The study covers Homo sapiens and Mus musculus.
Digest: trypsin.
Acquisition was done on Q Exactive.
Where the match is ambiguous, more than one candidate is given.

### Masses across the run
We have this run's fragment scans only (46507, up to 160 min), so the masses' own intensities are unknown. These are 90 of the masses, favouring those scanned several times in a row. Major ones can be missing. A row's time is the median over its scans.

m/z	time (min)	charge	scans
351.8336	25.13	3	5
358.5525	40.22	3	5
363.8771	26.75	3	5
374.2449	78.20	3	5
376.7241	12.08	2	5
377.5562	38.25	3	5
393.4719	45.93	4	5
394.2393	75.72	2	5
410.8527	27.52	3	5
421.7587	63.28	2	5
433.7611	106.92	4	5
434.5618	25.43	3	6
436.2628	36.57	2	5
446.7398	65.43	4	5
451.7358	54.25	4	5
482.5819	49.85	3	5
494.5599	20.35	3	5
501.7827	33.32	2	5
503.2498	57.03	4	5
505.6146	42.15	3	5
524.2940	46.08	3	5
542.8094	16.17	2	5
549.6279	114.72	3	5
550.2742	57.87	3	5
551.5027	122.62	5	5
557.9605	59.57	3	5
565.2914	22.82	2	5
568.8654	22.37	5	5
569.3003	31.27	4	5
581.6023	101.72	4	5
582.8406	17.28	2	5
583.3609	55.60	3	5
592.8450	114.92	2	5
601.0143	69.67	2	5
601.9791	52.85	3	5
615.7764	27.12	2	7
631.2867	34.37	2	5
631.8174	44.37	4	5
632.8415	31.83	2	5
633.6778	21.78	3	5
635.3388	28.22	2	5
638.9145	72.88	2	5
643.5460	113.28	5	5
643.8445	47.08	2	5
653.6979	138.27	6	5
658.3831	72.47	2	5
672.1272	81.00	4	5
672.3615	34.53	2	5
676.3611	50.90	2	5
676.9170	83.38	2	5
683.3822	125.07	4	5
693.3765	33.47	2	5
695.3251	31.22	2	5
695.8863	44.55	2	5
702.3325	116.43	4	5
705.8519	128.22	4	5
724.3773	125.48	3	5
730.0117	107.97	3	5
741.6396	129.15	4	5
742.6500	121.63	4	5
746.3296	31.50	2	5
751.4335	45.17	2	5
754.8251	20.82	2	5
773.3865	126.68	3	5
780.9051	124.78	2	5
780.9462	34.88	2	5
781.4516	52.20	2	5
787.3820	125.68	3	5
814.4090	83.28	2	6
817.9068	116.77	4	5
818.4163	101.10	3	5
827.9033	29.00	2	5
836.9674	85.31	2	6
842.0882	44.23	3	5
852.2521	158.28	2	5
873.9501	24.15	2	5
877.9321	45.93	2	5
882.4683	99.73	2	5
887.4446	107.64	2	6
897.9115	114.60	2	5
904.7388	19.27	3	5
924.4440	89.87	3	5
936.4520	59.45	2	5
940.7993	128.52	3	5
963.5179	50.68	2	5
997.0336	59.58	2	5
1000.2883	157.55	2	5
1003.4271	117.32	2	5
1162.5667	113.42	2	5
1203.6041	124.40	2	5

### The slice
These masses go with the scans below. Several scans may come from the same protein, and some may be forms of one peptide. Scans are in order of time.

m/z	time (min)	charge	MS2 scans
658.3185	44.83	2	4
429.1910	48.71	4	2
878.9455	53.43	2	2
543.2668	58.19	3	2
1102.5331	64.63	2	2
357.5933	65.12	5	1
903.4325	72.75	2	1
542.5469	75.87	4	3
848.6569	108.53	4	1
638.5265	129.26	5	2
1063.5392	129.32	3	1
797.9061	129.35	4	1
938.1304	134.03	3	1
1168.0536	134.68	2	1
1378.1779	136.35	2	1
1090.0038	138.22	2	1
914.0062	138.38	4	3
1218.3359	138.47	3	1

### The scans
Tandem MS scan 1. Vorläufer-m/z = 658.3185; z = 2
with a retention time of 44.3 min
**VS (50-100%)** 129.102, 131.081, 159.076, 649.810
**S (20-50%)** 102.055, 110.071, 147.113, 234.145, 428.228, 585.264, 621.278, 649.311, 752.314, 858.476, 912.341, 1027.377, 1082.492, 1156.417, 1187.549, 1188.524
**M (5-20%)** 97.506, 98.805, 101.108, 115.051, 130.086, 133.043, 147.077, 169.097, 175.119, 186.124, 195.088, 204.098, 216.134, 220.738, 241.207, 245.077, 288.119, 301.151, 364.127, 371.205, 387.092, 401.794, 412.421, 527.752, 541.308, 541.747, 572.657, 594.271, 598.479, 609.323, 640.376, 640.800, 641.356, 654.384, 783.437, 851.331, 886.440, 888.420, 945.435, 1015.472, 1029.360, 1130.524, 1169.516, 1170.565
Rank 1: KGDECELLGHSK 99%
Protein: Elongation factor Tu, mitochondrial (TUFM, P49411)
Assignments:
129.102	y1-H2O+
649.810	precursor-NH3++
649.311	precursor-H2O++
234.145	y2+
110.071	immonium H
1187.549	y11+
147.113	y1+
428.228	y4+
102.055	immonium E
585.264	b11++
1082.492	b10+
945.435	b9+
301.151	b3+
541.747	b10++
541.308	y5+
594.271	y11++
101.108	a1+
888.420	b8+
654.384	y6+
1169.516	b11+
886.440	y8+
783.437	y7+
371.205	y3+
216.134	y2-H2O+
130.086	y1-NH3+
1015.472	y9+
169.097	b2-NH3+
195.088	int. GH
1130.524	y10+
245.077	int. DE
186.124	b2+

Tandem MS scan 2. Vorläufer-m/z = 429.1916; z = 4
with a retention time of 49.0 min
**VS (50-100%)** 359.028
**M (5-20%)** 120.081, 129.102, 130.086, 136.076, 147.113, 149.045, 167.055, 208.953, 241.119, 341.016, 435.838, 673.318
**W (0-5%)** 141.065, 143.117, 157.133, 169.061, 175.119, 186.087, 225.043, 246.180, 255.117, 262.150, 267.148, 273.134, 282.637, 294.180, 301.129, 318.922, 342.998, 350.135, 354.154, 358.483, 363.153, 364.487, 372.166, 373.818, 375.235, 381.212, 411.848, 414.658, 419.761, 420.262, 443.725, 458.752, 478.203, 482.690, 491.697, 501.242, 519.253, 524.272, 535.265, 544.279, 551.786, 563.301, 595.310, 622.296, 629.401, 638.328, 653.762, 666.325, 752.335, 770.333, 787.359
Rank 1: HYAHTDCPGHADYVK 99%
Protein: Elongation factor Tu, mitochondrial (TUFM, P49411)
Assignments:
129.102	y1-H2O+
130.086	y1-NH3+
136.076	immonium Y
147.113	y1+
435.838	b12+++
354.154	b3-H2O+
414.658	b7++
255.117	b4++
301.129	b2+
491.697	b9++
595.310	y5+
372.166	b3+
443.725	y8++
363.153	b6++
482.690	b9-H2O++
273.134	a2+
246.180	y2+
373.818	b10+++
524.272	y4+

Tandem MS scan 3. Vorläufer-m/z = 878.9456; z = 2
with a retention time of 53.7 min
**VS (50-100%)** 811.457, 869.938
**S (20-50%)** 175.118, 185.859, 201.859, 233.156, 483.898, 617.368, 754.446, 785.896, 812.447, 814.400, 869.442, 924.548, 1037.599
Rank 1: KGDEC(cam)ELLGHSKNIR at M+1 99%
Protein: Elongation factor Tu, mitochondrial (TUFM, P49411)
Assignments:
869.938	precursor-NH3++
811.457	y7+
785.896	y13++
869.442	precursor-H2O++
814.400	y14++
924.548	y8+
754.446	y6+
175.118	y1+
617.368	y5+

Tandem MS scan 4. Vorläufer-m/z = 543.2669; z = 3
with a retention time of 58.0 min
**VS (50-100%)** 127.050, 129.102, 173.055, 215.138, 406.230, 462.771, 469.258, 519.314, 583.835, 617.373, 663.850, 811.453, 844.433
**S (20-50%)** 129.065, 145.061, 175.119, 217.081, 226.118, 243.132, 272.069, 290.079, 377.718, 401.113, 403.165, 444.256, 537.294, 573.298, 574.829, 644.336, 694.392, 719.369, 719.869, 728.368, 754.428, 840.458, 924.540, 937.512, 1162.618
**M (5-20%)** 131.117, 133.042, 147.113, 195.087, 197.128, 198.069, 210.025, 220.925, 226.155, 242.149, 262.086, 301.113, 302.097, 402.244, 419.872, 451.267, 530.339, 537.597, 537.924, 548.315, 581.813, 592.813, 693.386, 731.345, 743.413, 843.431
Rank 1: GDEC(cam)ELLGHSKNIR 99%
Protein: Elongation factor Tu, mitochondrial (TUFM, P49411)
Assignments:
663.850	y11++
462.771	y8++
519.314	y9++
811.453	y7+
215.138	int. EL-CO
617.373	y5+
173.055	b2+
583.835	y10++
406.230	y7++
574.829	y10-H2O++
243.132	int. EL
175.119	y1+
377.718	y6++
290.079	int. EC(cam)
145.061	a2+
754.428	y6+
728.368	y12++
719.869	y12-H2O++ isotope
403.165	int. C(cam)EL
924.540	y8+
272.069	int. EC(cam)-H2O
719.369	y12-H2O++
530.339	y4+
195.087	int. GH
133.042	immonium C(cam)
302.097	b3+
262.086	int. EC(cam)-CO
402.244	y3+

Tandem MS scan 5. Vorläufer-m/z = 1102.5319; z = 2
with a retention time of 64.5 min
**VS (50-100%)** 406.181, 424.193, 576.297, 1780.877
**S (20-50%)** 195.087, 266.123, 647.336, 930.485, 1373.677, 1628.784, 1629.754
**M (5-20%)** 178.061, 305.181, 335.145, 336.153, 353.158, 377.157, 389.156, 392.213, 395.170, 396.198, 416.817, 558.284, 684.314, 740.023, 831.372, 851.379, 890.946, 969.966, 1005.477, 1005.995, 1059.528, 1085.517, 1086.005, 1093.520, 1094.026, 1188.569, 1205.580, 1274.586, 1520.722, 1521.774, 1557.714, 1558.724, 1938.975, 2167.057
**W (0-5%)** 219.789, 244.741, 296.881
Rank 1: GHASAPYFGKEEPSVAPSSTGK 99%
Protein: NADH dehydrogenase [ubiquinone] 1 alpha subcomplex assembly factor 2 (NDUFAF2, Q8N183)
Assignments:
576.297	y6+
1780.877	y17+
406.181	b5-H2O+
424.193	b5+
647.336	y7+
930.485	y10+
195.087	b2+
1628.784	b16+
266.123	b3+
1373.677	y14+
353.158	b4+
1274.586	b12+
1094.026	precursor-NH3++
1558.724	b15+ isotope
969.966	y19++
396.198	a5+
831.372	b8+
335.145	b4-H2O+
1557.714	b15+
392.213	y4+
1093.520	precursor-H2O++
1059.528	y11+
305.181	y3+
890.946	y17++
1005.477	y20++
1188.569	y12+
1938.975	y19+
558.284	y6-H2O+
684.314	b7+

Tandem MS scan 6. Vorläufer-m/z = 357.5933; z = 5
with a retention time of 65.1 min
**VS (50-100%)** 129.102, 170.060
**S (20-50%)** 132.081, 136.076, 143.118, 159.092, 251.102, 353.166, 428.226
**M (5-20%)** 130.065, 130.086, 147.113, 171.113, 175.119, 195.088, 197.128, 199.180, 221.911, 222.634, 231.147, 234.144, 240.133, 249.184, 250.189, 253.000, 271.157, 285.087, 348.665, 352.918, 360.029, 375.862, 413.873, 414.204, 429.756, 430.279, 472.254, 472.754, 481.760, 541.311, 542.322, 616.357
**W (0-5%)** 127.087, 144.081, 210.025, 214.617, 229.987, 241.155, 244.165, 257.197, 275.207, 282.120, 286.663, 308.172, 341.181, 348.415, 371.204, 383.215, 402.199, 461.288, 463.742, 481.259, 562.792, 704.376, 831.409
Against scan 1, this peptide measures about 468.31 Da heavier. Shared peaks include that scan's y1+, y2+, y3+, y4+ and y5+.
Rank 1: GILKKGDEC(cam)ELLGHSK 90%
Protein: Elongation factor Tu, mitochondrial (TUFM, P49411)
Assignments:
129.102	y1-H2O+
143.118	a2+
428.226	y4+
271.157	y5++
147.113	y1+
171.113	b2+
234.144	y2+
130.086	y1-NH3+
541.311	y5+
371.204	y3+
282.120	int. GHS
383.215	y7-H2O++
308.172	int. LGH
214.617	y4++

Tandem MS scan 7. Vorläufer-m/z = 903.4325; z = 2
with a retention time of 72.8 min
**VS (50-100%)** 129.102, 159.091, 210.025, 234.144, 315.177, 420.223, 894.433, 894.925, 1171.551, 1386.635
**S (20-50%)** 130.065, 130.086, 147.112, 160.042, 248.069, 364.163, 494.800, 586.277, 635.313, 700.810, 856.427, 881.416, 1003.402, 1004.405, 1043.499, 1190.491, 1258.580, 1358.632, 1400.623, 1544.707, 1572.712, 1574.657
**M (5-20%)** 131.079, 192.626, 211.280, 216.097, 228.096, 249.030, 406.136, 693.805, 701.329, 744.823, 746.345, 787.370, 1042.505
Rank 1: SARPQTGGTWESQWSK 99%
Protein: Armadillo repeat-containing protein 10 (ARMC10, Q8N2F6)
Assignments:
1386.635	b13+
159.091	immonium W
420.223	y3+
234.144	y2+
894.925	precursor-NH3++
129.102	y1-H2O+
315.177	b3+
1171.551	b11+
635.313	y5+
1258.580	b12+
147.112	y1+
856.427	b9+
1358.632	a13+
1572.712	b14+
586.277	b11++
130.086	y1-NH3+
1042.505	b10+
746.345	y13++
216.097	int. SQ
131.079	a2+

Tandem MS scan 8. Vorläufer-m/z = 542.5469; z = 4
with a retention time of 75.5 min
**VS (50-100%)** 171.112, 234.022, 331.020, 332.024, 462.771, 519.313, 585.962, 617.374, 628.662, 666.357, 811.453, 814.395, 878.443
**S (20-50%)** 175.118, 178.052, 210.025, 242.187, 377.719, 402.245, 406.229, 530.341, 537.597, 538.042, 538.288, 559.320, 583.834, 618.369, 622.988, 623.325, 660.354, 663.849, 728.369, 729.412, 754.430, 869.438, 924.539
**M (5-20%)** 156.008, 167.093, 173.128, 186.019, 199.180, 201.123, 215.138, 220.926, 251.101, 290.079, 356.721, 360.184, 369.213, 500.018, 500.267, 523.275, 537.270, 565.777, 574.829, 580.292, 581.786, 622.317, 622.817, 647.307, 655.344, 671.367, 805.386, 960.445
Relative to scan 6, this peptide measures about 383.23 Da heavier. The peaks in common include scan 6's b2+. Moved by the same mass, divided by the ion's charge: that scan's y1+ to 530.341 (y4+ here), y2+ to 617.374 (y5+ here), y3+ to 754.430 (y6+ here), y4+ to 811.453 (y7+ here), y4++ to 406.229 (y7++ here).
Rank 1: GILKKGDEC(cam)ELLGHSKNIR 99%
Protein: Elongation factor Tu, mitochondrial (TUFM, P49411)
Assignments:
617.374	y5+
666.357	y17+++
811.453	y7+
878.443	y15++
814.395	y14++
628.662	y16+++
462.771	y8++
519.313	y9++
585.962	y15+++
171.112	b2+
406.229	y7++
377.719	y6++
663.849	y11++
583.834	y10++
175.118	y1+
530.341	y4+
728.369	y12++
924.539	y8+
242.187	int. LK
538.288	precursor-NH3++++
402.245	y3+
754.430	y6+
538.042	precursor-H2O++++
869.438	y15-H2O++
574.829	y10-H2O++
500.018	y17++++
290.079	int. EC(cam)
500.267	y17++++ isotope
356.721	b7++
805.386	y14-H2O++
565.777	b10++
622.817	b11++ isotope
622.317	b11++

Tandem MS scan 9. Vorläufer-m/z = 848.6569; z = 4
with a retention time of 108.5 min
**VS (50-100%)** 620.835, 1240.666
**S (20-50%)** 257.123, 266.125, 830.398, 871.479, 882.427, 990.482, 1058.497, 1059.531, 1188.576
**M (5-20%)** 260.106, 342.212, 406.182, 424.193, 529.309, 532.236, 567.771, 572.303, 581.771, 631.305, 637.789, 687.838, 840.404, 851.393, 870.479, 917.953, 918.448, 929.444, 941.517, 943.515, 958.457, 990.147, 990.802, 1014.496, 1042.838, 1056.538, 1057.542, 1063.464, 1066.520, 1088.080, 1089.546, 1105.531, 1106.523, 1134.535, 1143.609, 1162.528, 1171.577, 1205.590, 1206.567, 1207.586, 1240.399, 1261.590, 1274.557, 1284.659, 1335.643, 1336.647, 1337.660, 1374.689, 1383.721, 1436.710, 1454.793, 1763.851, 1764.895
Relative to scan 5, this peptide measures about 1187.55 Da heavier. Recurring here: scan 5's b3+ and b5+. Moved by the same mass: that scan's y6+ to 1763.851 (y16+ here).
Rank 1: GHASAPYFGKEEPSVAPSSTGKTFQPGSWMPR 90%
Protein: NADH dehydrogenase [ubiquinone] 1 alpha subcomplex assembly factor 2 (NDUFAF2, Q8N183)
Assignments:
882.427	y16++
830.398	y7+
990.482	y27+++ isotope
1059.531	y20++
266.125	b3+
1188.576	y22++
406.182	b5-H2O+
1206.567	y10+
918.448	y17++ isotope
424.193	b5+
1763.851	y16+
917.953	y17++
958.457	y8+
990.147	y27+++
1066.520	y30+++
1374.689	y12-NH3+
1105.531	y9+
687.838	y12-NH3++
1274.557	b12+
1042.838	y29+++
637.789	b12++

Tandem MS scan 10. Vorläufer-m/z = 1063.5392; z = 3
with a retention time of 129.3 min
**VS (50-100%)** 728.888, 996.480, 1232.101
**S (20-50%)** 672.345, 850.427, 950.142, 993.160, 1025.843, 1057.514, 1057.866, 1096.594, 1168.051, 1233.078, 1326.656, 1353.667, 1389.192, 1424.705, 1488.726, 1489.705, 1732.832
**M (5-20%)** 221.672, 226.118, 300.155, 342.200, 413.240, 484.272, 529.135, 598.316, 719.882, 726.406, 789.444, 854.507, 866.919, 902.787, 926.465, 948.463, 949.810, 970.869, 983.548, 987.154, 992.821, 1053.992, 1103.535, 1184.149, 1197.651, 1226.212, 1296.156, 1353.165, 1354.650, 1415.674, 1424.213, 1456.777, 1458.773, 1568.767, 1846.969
Rank 1: IVEAANKKEVDYEAGDIPTEWEAWIRR 99%
Protein: NADH dehydrogenase [ubiquinone] 1 alpha subcomplex assembly factor 2 (NDUFAF2, Q8N183)
Assignments:
728.888	y11++
1232.101	y20++
996.480	y16++
993.160	y25+++ isotope
1168.051	y19++
1353.667	y22++ isotope
1057.866	precursor-NH3+++
950.142	y24+++ isotope
1488.726	y25++
672.345	y10++
1732.832	b16+
1424.705	y24++ isotope
850.427	y14++
1326.656	y10-NH3+
1025.843	y26+++
1057.514	precursor-H2O+++
992.821	y25+++
342.200	b3+
1296.156	y21++
1103.535	y18++
1353.165	y22++
1197.651	b11+
1424.213	y24++
484.272	b5+
598.316	b6+
983.548	b9+
1456.777	y11+
949.810	y24+++
1053.992	y17++
854.507	b8+
866.919	b16++
1415.674	y24-NH3++
726.406	b7+
719.882	y11-H2O++
300.155	int. VEA
413.240	b4+

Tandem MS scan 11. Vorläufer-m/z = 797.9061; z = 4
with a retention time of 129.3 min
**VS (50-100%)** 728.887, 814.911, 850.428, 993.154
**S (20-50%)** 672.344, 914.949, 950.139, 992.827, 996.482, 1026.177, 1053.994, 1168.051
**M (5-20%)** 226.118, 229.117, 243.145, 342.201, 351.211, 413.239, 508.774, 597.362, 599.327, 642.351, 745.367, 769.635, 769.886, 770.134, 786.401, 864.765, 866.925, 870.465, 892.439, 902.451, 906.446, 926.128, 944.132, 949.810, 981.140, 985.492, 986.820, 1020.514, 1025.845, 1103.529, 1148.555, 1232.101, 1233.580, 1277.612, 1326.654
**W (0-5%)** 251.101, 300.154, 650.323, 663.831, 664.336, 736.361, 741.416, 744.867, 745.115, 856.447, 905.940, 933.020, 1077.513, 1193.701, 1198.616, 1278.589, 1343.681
Same neutral mass as scan 10, in a different charge state and at about the same time. The peaks in common include scan 10's y16++, y17++, y18++, y19++, y20++, y24+++, y25+++ and y26+++.
Rank 1: IVEAANKKEVDYEAGDIPTEWEAWIRR 99%
Protein: NADH dehydrogenase [ubiquinone] 1 alpha subcomplex assembly factor 2 (NDUFAF2, Q8N183)
Assignments:
993.154	y25+++ isotope
728.887	y11++
850.428	y14++
814.911	y13++
992.827	y25+++
996.482	y16++
672.344	y10++
914.949	y15++
950.139	y24+++ isotope
1026.177	y26+++ isotope
1053.994	y17++
1168.051	y19++
1232.101	y20++
342.201	b3+
1103.529	y18++
770.134	y26++++ 2nd isotope
949.810	y24+++
1025.845	y26+++
769.886	y26++++ isotope
926.128	y23+++
786.401	y12++
508.774	y7++
599.327	b11++
1326.654	y10-NH3+
745.367	y25++++ 2nd isotope
229.117	int. VE
906.446	y15-NH3++
866.925	b16++
413.239	b4+
351.211	y5++
902.451	y22+++
769.635	y26++++
243.145	int. NK
664.336	y10-NH3++ isotope
745.115	y25++++ isotope
300.154	int. VEA
905.940	y15-H2O++
744.867	y25++++
1343.681	y10+
663.831	y10-NH3++

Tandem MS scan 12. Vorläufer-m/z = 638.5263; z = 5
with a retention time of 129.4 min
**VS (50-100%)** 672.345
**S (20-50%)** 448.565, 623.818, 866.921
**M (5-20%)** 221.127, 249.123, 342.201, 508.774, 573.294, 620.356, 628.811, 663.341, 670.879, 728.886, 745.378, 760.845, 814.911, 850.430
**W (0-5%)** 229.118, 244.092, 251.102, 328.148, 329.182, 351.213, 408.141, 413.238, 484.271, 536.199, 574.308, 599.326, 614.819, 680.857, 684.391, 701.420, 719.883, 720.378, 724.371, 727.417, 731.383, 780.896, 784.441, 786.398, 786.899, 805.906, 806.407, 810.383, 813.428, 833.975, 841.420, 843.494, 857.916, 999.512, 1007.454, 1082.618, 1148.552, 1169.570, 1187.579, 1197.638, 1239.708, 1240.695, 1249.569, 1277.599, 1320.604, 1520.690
Same neutral mass as scan 11, in a different charge state and at about the same time. Shared peaks include that scan's b16++, y5++, y7++, y10++, y11++, y12++, y13++ and y14++.
Rank 1: IVEAANKKEVDYEAGDIPTEWEAWIRR 99%
Protein: NADH dehydrogenase [ubiquinone] 1 alpha subcomplex assembly factor 2 (NDUFAF2, Q8N183)
Assignments:
672.345	y10++
866.921	b16++
448.565	y10+++
623.818	y9++
663.341	y10-H2O++
573.294	y8++
814.911	y13++
728.886	y11++
850.430	y14++
508.774	y7++
745.378	b13++
342.201	b3+
786.899	y12++ isotope
786.398	y12++
244.092	int. AGD
841.420	y14-H2O++
857.916	b16-H2O++
599.326	b11++
413.238	b4+
999.512	y7-NH3+
1197.638	b11+
684.391	y5-NH3+
680.857	b12++
780.896	b14++
701.420	y5+
229.118	int. VE
806.407	y13-H2O++ isotope
720.378	y11-NH3++
813.428	y6-NH3+
351.213	y5++
719.883	y11-H2O++
328.148	int. PTE
1082.618	b10+
805.906	y13-H2O++
408.141	int. DYE
484.271	b5+
614.819	y9-H2O++

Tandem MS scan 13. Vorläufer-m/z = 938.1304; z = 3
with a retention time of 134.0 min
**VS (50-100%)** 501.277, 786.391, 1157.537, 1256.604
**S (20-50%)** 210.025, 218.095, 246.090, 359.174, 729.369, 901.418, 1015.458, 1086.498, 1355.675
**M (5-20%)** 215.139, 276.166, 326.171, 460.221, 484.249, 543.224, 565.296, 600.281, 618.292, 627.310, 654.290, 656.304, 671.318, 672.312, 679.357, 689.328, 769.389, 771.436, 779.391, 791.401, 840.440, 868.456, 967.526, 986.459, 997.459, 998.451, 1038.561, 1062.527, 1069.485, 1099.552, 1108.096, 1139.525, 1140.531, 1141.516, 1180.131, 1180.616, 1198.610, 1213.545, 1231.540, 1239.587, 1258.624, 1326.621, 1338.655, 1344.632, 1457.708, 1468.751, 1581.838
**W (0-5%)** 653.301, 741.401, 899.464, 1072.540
Rank 1: NMITGTAPLDGC(cam)ILVVAANDGPMPQTR 99%
Protein: Elongation factor Tu, mitochondrial (TUFM, P49411)
Assignments:
501.277	y4+
1157.537	y11+
1256.604	y12+
1086.498	y10+
1015.458	y9+
246.090	b2+
359.174	b3+
729.369	y6+
218.095	a2+
1355.675	y13+
901.418	y8+
671.318	b7-H2O+
656.304	int. PLDGC(cam)I
1468.751	y14+
689.328	b7+
1231.540	b12+
276.166	y2+
618.292	b6+
1344.632	b13+
1239.587	y12-NH3+
460.221	b4+
543.224	int. PLDGC(cam)
326.171	int. PLD
215.139	int. IT
1338.655	y13-NH3+
1457.708	b14+
1326.621	b13-H2O+
484.249	y4-NH3+
600.281	b6-H2O+
997.459	b10-NH3+
1139.525	y11-H2O+
1062.527	y20++
1581.838	y15+
899.464	b9+

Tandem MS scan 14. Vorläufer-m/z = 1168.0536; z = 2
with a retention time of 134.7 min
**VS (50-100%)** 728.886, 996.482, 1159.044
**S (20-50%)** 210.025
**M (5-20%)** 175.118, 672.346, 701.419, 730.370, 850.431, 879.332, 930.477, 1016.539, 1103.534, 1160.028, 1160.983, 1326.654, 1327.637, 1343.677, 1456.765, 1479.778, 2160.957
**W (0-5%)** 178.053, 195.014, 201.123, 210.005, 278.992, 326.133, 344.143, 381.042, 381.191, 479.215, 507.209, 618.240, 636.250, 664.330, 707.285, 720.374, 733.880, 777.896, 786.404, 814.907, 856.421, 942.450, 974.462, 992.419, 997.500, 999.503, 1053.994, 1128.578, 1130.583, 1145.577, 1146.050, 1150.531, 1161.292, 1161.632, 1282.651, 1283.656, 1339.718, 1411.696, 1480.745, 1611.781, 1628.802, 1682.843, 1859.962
Relative to scan 12, this peptide measures about 853.50 Da lighter. Shared peaks include that scan's y5+, y10++, y11++, y12++, y13++ and y14++. Moved by the same mass: that scan's b11+ to 344.143 (b3+ here).
Rank 1: EVDYEAGDIPTEWEAWIRR 99%
Protein: NADH dehydrogenase [ubiquinone] 1 alpha subcomplex assembly factor 2 (NDUFAF2, Q8N183)
Assignments:
728.886	y11++
996.482	y16++
1159.044	precursor-H2O++
1326.654	y10-NH3+
850.431	y14++
175.118	y1+
672.346	y10++
1343.677	y10+
879.332	b8+
1103.534	y18++
701.419	y5+
1016.539	y7+
1456.765	y11+
2160.957	b18+
1611.781	y13-NH3+
1053.994	y17++
992.419	b9+
1682.843	y14-NH3+
720.374	y11-NH3++
1145.577	y8+
618.240	b5-H2O+
326.133	b3-H2O+
636.250	b5+
344.143	b3+
814.907	y13++
201.123	a2+
999.503	y7-NH3+
777.896	y12-NH3++
786.404	y12++
1628.802	y13+
707.285	b6+
507.209	b4+
479.215	a4+

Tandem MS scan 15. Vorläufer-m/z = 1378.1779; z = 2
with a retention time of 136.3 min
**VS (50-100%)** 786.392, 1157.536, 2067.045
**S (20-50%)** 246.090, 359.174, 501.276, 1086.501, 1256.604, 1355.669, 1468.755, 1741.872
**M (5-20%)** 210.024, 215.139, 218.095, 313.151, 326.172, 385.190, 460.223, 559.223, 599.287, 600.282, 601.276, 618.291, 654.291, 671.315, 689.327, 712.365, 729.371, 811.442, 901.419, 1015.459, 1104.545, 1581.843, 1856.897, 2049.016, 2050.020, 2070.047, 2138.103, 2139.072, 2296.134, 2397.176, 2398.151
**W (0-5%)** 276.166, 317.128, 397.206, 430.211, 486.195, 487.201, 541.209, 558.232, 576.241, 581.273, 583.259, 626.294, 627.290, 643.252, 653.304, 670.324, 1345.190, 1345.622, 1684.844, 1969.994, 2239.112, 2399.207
Compared with scan 13, the neutral mass is about 57.03 Da lighter. Shared peaks include that scan's y8+, y9+, y10+, y11+, y12+, y13+, y14+ and y15+.
Rank 1: NMITGTAPLDGCILVVAANDGPMPQTR 99%
Protein: Elongation factor Tu, mitochondrial (TUFM, P49411)
Assignments:
2067.045	y20+
1157.536	y11+
1256.604	y12+
1355.669	y13+
1741.872	y17+
246.090	b2+
359.174	b3+
1086.501	y10+
501.276	y4+
1468.755	y14+
671.315	b7-H2O+
1015.459	y9+
1856.897	y18+
218.095	a2+
1581.843	y15+
600.282	b6-H2O+
689.327	b7+
460.223	b4+
599.287	int. PLDGCI
2397.176	y24+
2050.020	y20-NH3+
618.291	b6+
901.419	y8+
729.371	y6+
2296.134	y23+
326.172	int. PLD
215.139	int. IT
2049.016	y20-H2O+
1684.844	y16+
2239.112	y22+
276.166	y2+
397.206	int. APLD

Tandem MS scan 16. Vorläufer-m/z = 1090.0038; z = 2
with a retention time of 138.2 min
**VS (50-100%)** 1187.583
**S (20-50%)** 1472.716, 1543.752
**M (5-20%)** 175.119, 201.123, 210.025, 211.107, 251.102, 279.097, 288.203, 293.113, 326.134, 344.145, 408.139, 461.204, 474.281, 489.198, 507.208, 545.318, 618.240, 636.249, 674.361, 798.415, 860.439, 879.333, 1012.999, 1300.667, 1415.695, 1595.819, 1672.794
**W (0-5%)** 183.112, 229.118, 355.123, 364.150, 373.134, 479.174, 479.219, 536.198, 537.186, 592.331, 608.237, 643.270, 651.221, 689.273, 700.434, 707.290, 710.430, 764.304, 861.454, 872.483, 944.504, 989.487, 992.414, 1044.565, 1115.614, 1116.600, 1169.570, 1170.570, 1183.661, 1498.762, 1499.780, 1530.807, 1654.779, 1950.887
Relative to scan 14, the neutral mass is about 156.10 Da lighter. The peaks in common include scan 14's b3+, b4+, b5+, b6+, b8+, b9+ and y1+. Shifted by that mass: that scan's y5+ to 545.318 (y4+ here), y7+ to 860.439 (y6+ here), y8+ to 989.487 (y7+ here), y10+ to 1187.583 (y9+ here), y11+ to 1300.667 (y10+ here).
Rank 1: EVDYEAGDIPTEWEAWIR 99%
Protein: NADH dehydrogenase [ubiquinone] 1 alpha subcomplex assembly factor 2 (NDUFAF2, Q8N183)
Assignments:
1187.583	y9+
1472.716	y12+
1543.752	y13+
1300.667	y10+
326.134	b3-H2O+
344.145	b3+
408.139	int. DYE
860.439	y6+
1672.794	y14+
545.318	y4+
293.113	int. YE
175.119	y1+
1415.695	y11+
279.097	int. DY
251.102	int. DY-CO
879.333	b8+
636.249	b5+
618.240	b5-H2O+
288.203	y2+
507.208	b4+
474.281	y3+
201.123	a2+
489.198	b4-H2O+
674.361	y5+
211.107	b2-H2O+
229.118	b2+
707.290	b6+
373.134	int. EAGD
479.174	int. DYEA
689.273	b6-H2O+
764.304	b7+
992.414	b9+
364.150	int. YEA
989.487	y7+
1170.570	y9-H2O+ isotope
1654.779	y14-H2O+
1950.887	y16+
1169.570	y9-H2O+
643.270	int. PTEWE

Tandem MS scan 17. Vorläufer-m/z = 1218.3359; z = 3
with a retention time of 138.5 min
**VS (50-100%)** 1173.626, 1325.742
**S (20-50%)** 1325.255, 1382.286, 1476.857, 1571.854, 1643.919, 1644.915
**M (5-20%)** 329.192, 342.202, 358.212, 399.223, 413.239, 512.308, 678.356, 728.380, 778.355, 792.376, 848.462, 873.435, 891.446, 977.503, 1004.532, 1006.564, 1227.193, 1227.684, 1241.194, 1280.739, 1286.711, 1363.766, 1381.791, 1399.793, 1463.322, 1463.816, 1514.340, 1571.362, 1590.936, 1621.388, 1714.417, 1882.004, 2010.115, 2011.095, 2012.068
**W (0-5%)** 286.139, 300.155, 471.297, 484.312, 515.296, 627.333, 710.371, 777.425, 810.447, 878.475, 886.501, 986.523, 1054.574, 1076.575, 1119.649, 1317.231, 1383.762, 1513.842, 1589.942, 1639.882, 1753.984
Rank 1: LLDAVDTYIPVPARDLEKPFLLPVEAVYSVPGR 99%
Protein: Elongation factor Tu, mitochondrial (TUFM, P49411)
Assignments:
1173.626	y11+
1325.255	y24++
1382.286	y25++ isotope
1644.915	y15+ isotope
1643.919	y15+
1286.711	y12+
1227.684	y22++ isotope
891.446	b8+
413.239	b4+
342.202	b3+
1571.362	y28++
1381.791	y25++
873.435	b8-H2O+
399.223	int. LDAV
329.192	y3+
1227.193	y22++
1004.532	b9+
2010.115	b18+
358.212	int. PFL
848.462	y8+
512.308	b5+
1399.793	y13+
728.380	b7+
977.503	y9+
1882.004	b17+
678.356	y6+
1463.322	y26++
627.333	b6+
1513.842	y27++
1753.984	y16-H2O+
777.425	y7+
286.139	int. DAV
710.371	b7-H2O+
886.501	y16++
1639.882	b15+
300.155	int. LDA
484.312	a5+
515.296	y5+
986.523	b9-H2O+
471.297	int. PFLL
1076.575	y10+

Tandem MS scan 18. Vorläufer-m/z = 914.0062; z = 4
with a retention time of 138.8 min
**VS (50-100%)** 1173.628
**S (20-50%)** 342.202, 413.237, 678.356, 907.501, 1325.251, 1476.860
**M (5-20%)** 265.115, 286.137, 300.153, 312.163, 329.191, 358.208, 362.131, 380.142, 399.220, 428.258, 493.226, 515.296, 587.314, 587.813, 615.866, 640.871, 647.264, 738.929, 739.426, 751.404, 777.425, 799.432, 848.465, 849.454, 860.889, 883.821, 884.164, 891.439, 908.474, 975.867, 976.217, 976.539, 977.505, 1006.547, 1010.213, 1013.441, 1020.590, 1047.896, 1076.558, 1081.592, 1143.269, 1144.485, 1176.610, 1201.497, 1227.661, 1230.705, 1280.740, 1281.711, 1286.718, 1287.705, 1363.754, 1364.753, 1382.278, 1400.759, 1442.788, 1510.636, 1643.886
Same neutral mass as scan 17, in a different charge state and at about the same time. Recurring here: that scan's y7+, y8+, y9+, y10+, y11+, y12+, y15+ and y24++.
Rank 1: LLDAVDTYIPVPARDLEKPFLLPVEAVYSVPGR 99%
Protein: Elongation factor Tu, mitochondrial (TUFM, P49411)
Assignments:
1173.628	y11+
1325.251	y24++
678.356	y6+
342.202	b3+
413.237	b4+
848.465	y8+
1286.718	y12+
329.191	y3+
777.425	y7+
515.296	y5+
977.505	y9+
380.142	int. DTY
362.131	int. DTY-H2O
399.220	int. LDAV
358.208	int. PFL
286.137	int. DAV
1047.896	y28+++
1076.558	y10+
300.153	int. LDA
1643.886	y15+
493.226	int. DTYI
265.115	int. TY
428.258	y4+
312.163	y3-NH3+
891.439	b8+
587.813	y11++ isotope
587.314	y11++
883.821	y24+++
975.867	y26+++

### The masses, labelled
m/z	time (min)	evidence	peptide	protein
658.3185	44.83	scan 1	KGDECELLGHSK	TUFM
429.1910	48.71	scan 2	HYAHTDCPGHADYVK	TUFM
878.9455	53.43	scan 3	KGDEC(cam)ELLGHSKNIR at M+1	TUFM
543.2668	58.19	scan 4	GDEC(cam)ELLGHSKNIR	TUFM
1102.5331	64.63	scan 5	GHASAPYFGKEEPSVAPSSTGK	NDUFAF2
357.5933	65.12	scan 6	GILKKGDEC(cam)ELLGHSK	TUFM
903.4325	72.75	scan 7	SARPQTGGTWESQWSK	ARMC10
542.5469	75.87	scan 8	GILKKGDEC(cam)ELLGHSKNIR	TUFM
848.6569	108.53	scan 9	GHASAPYFGKEEPSVAPSSTGKTFQPGSWMPR	NDUFAF2
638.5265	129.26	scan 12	IVEAANKKEVDYEAGDIPTEWEAWIRR	NDUFAF2
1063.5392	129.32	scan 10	IVEAANKKEVDYEAGDIPTEWEAWIRR	NDUFAF2
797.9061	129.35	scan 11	IVEAANKKEVDYEAGDIPTEWEAWIRR	NDUFAF2
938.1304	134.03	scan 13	NMITGTAPLDGC(cam)ILVVAANDGPMPQTR	TUFM
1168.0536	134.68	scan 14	EVDYEAGDIPTEWEAWIRR	NDUFAF2
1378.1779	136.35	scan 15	NMITGTAPLDGCILVVAANDGPMPQTR	TUFM
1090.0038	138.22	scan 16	EVDYEAGDIPTEWEAWIR	NDUFAF2
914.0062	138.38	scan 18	LLDAVDTYIPVPARDLEKPFLLPVEAVYSVPGR	TUFM
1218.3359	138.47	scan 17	LLDAVDTYIPVPARDLEKPFLLPVEAVYSVPGR	TUFM

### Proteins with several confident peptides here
- Scans 1, 2, 3, 4, 6, 8, 13, 15, 17 and 18: 8 peptides of Elongation factor Tu, mitochondrial (TUFM, P49411). These scans cover residues 124-165, 242-274 and 285-303 of its 455 residues.
- Scans 5, 9, 10, 11, 12, 14 and 16: 5 peptides of NADH dehydrogenase [ubiquinone] 1 alpha subcomplex assembly factor 2 (NDUFAF2, Q8N183). These scans cover residues 51-77 and 131-162 of its 169 residues.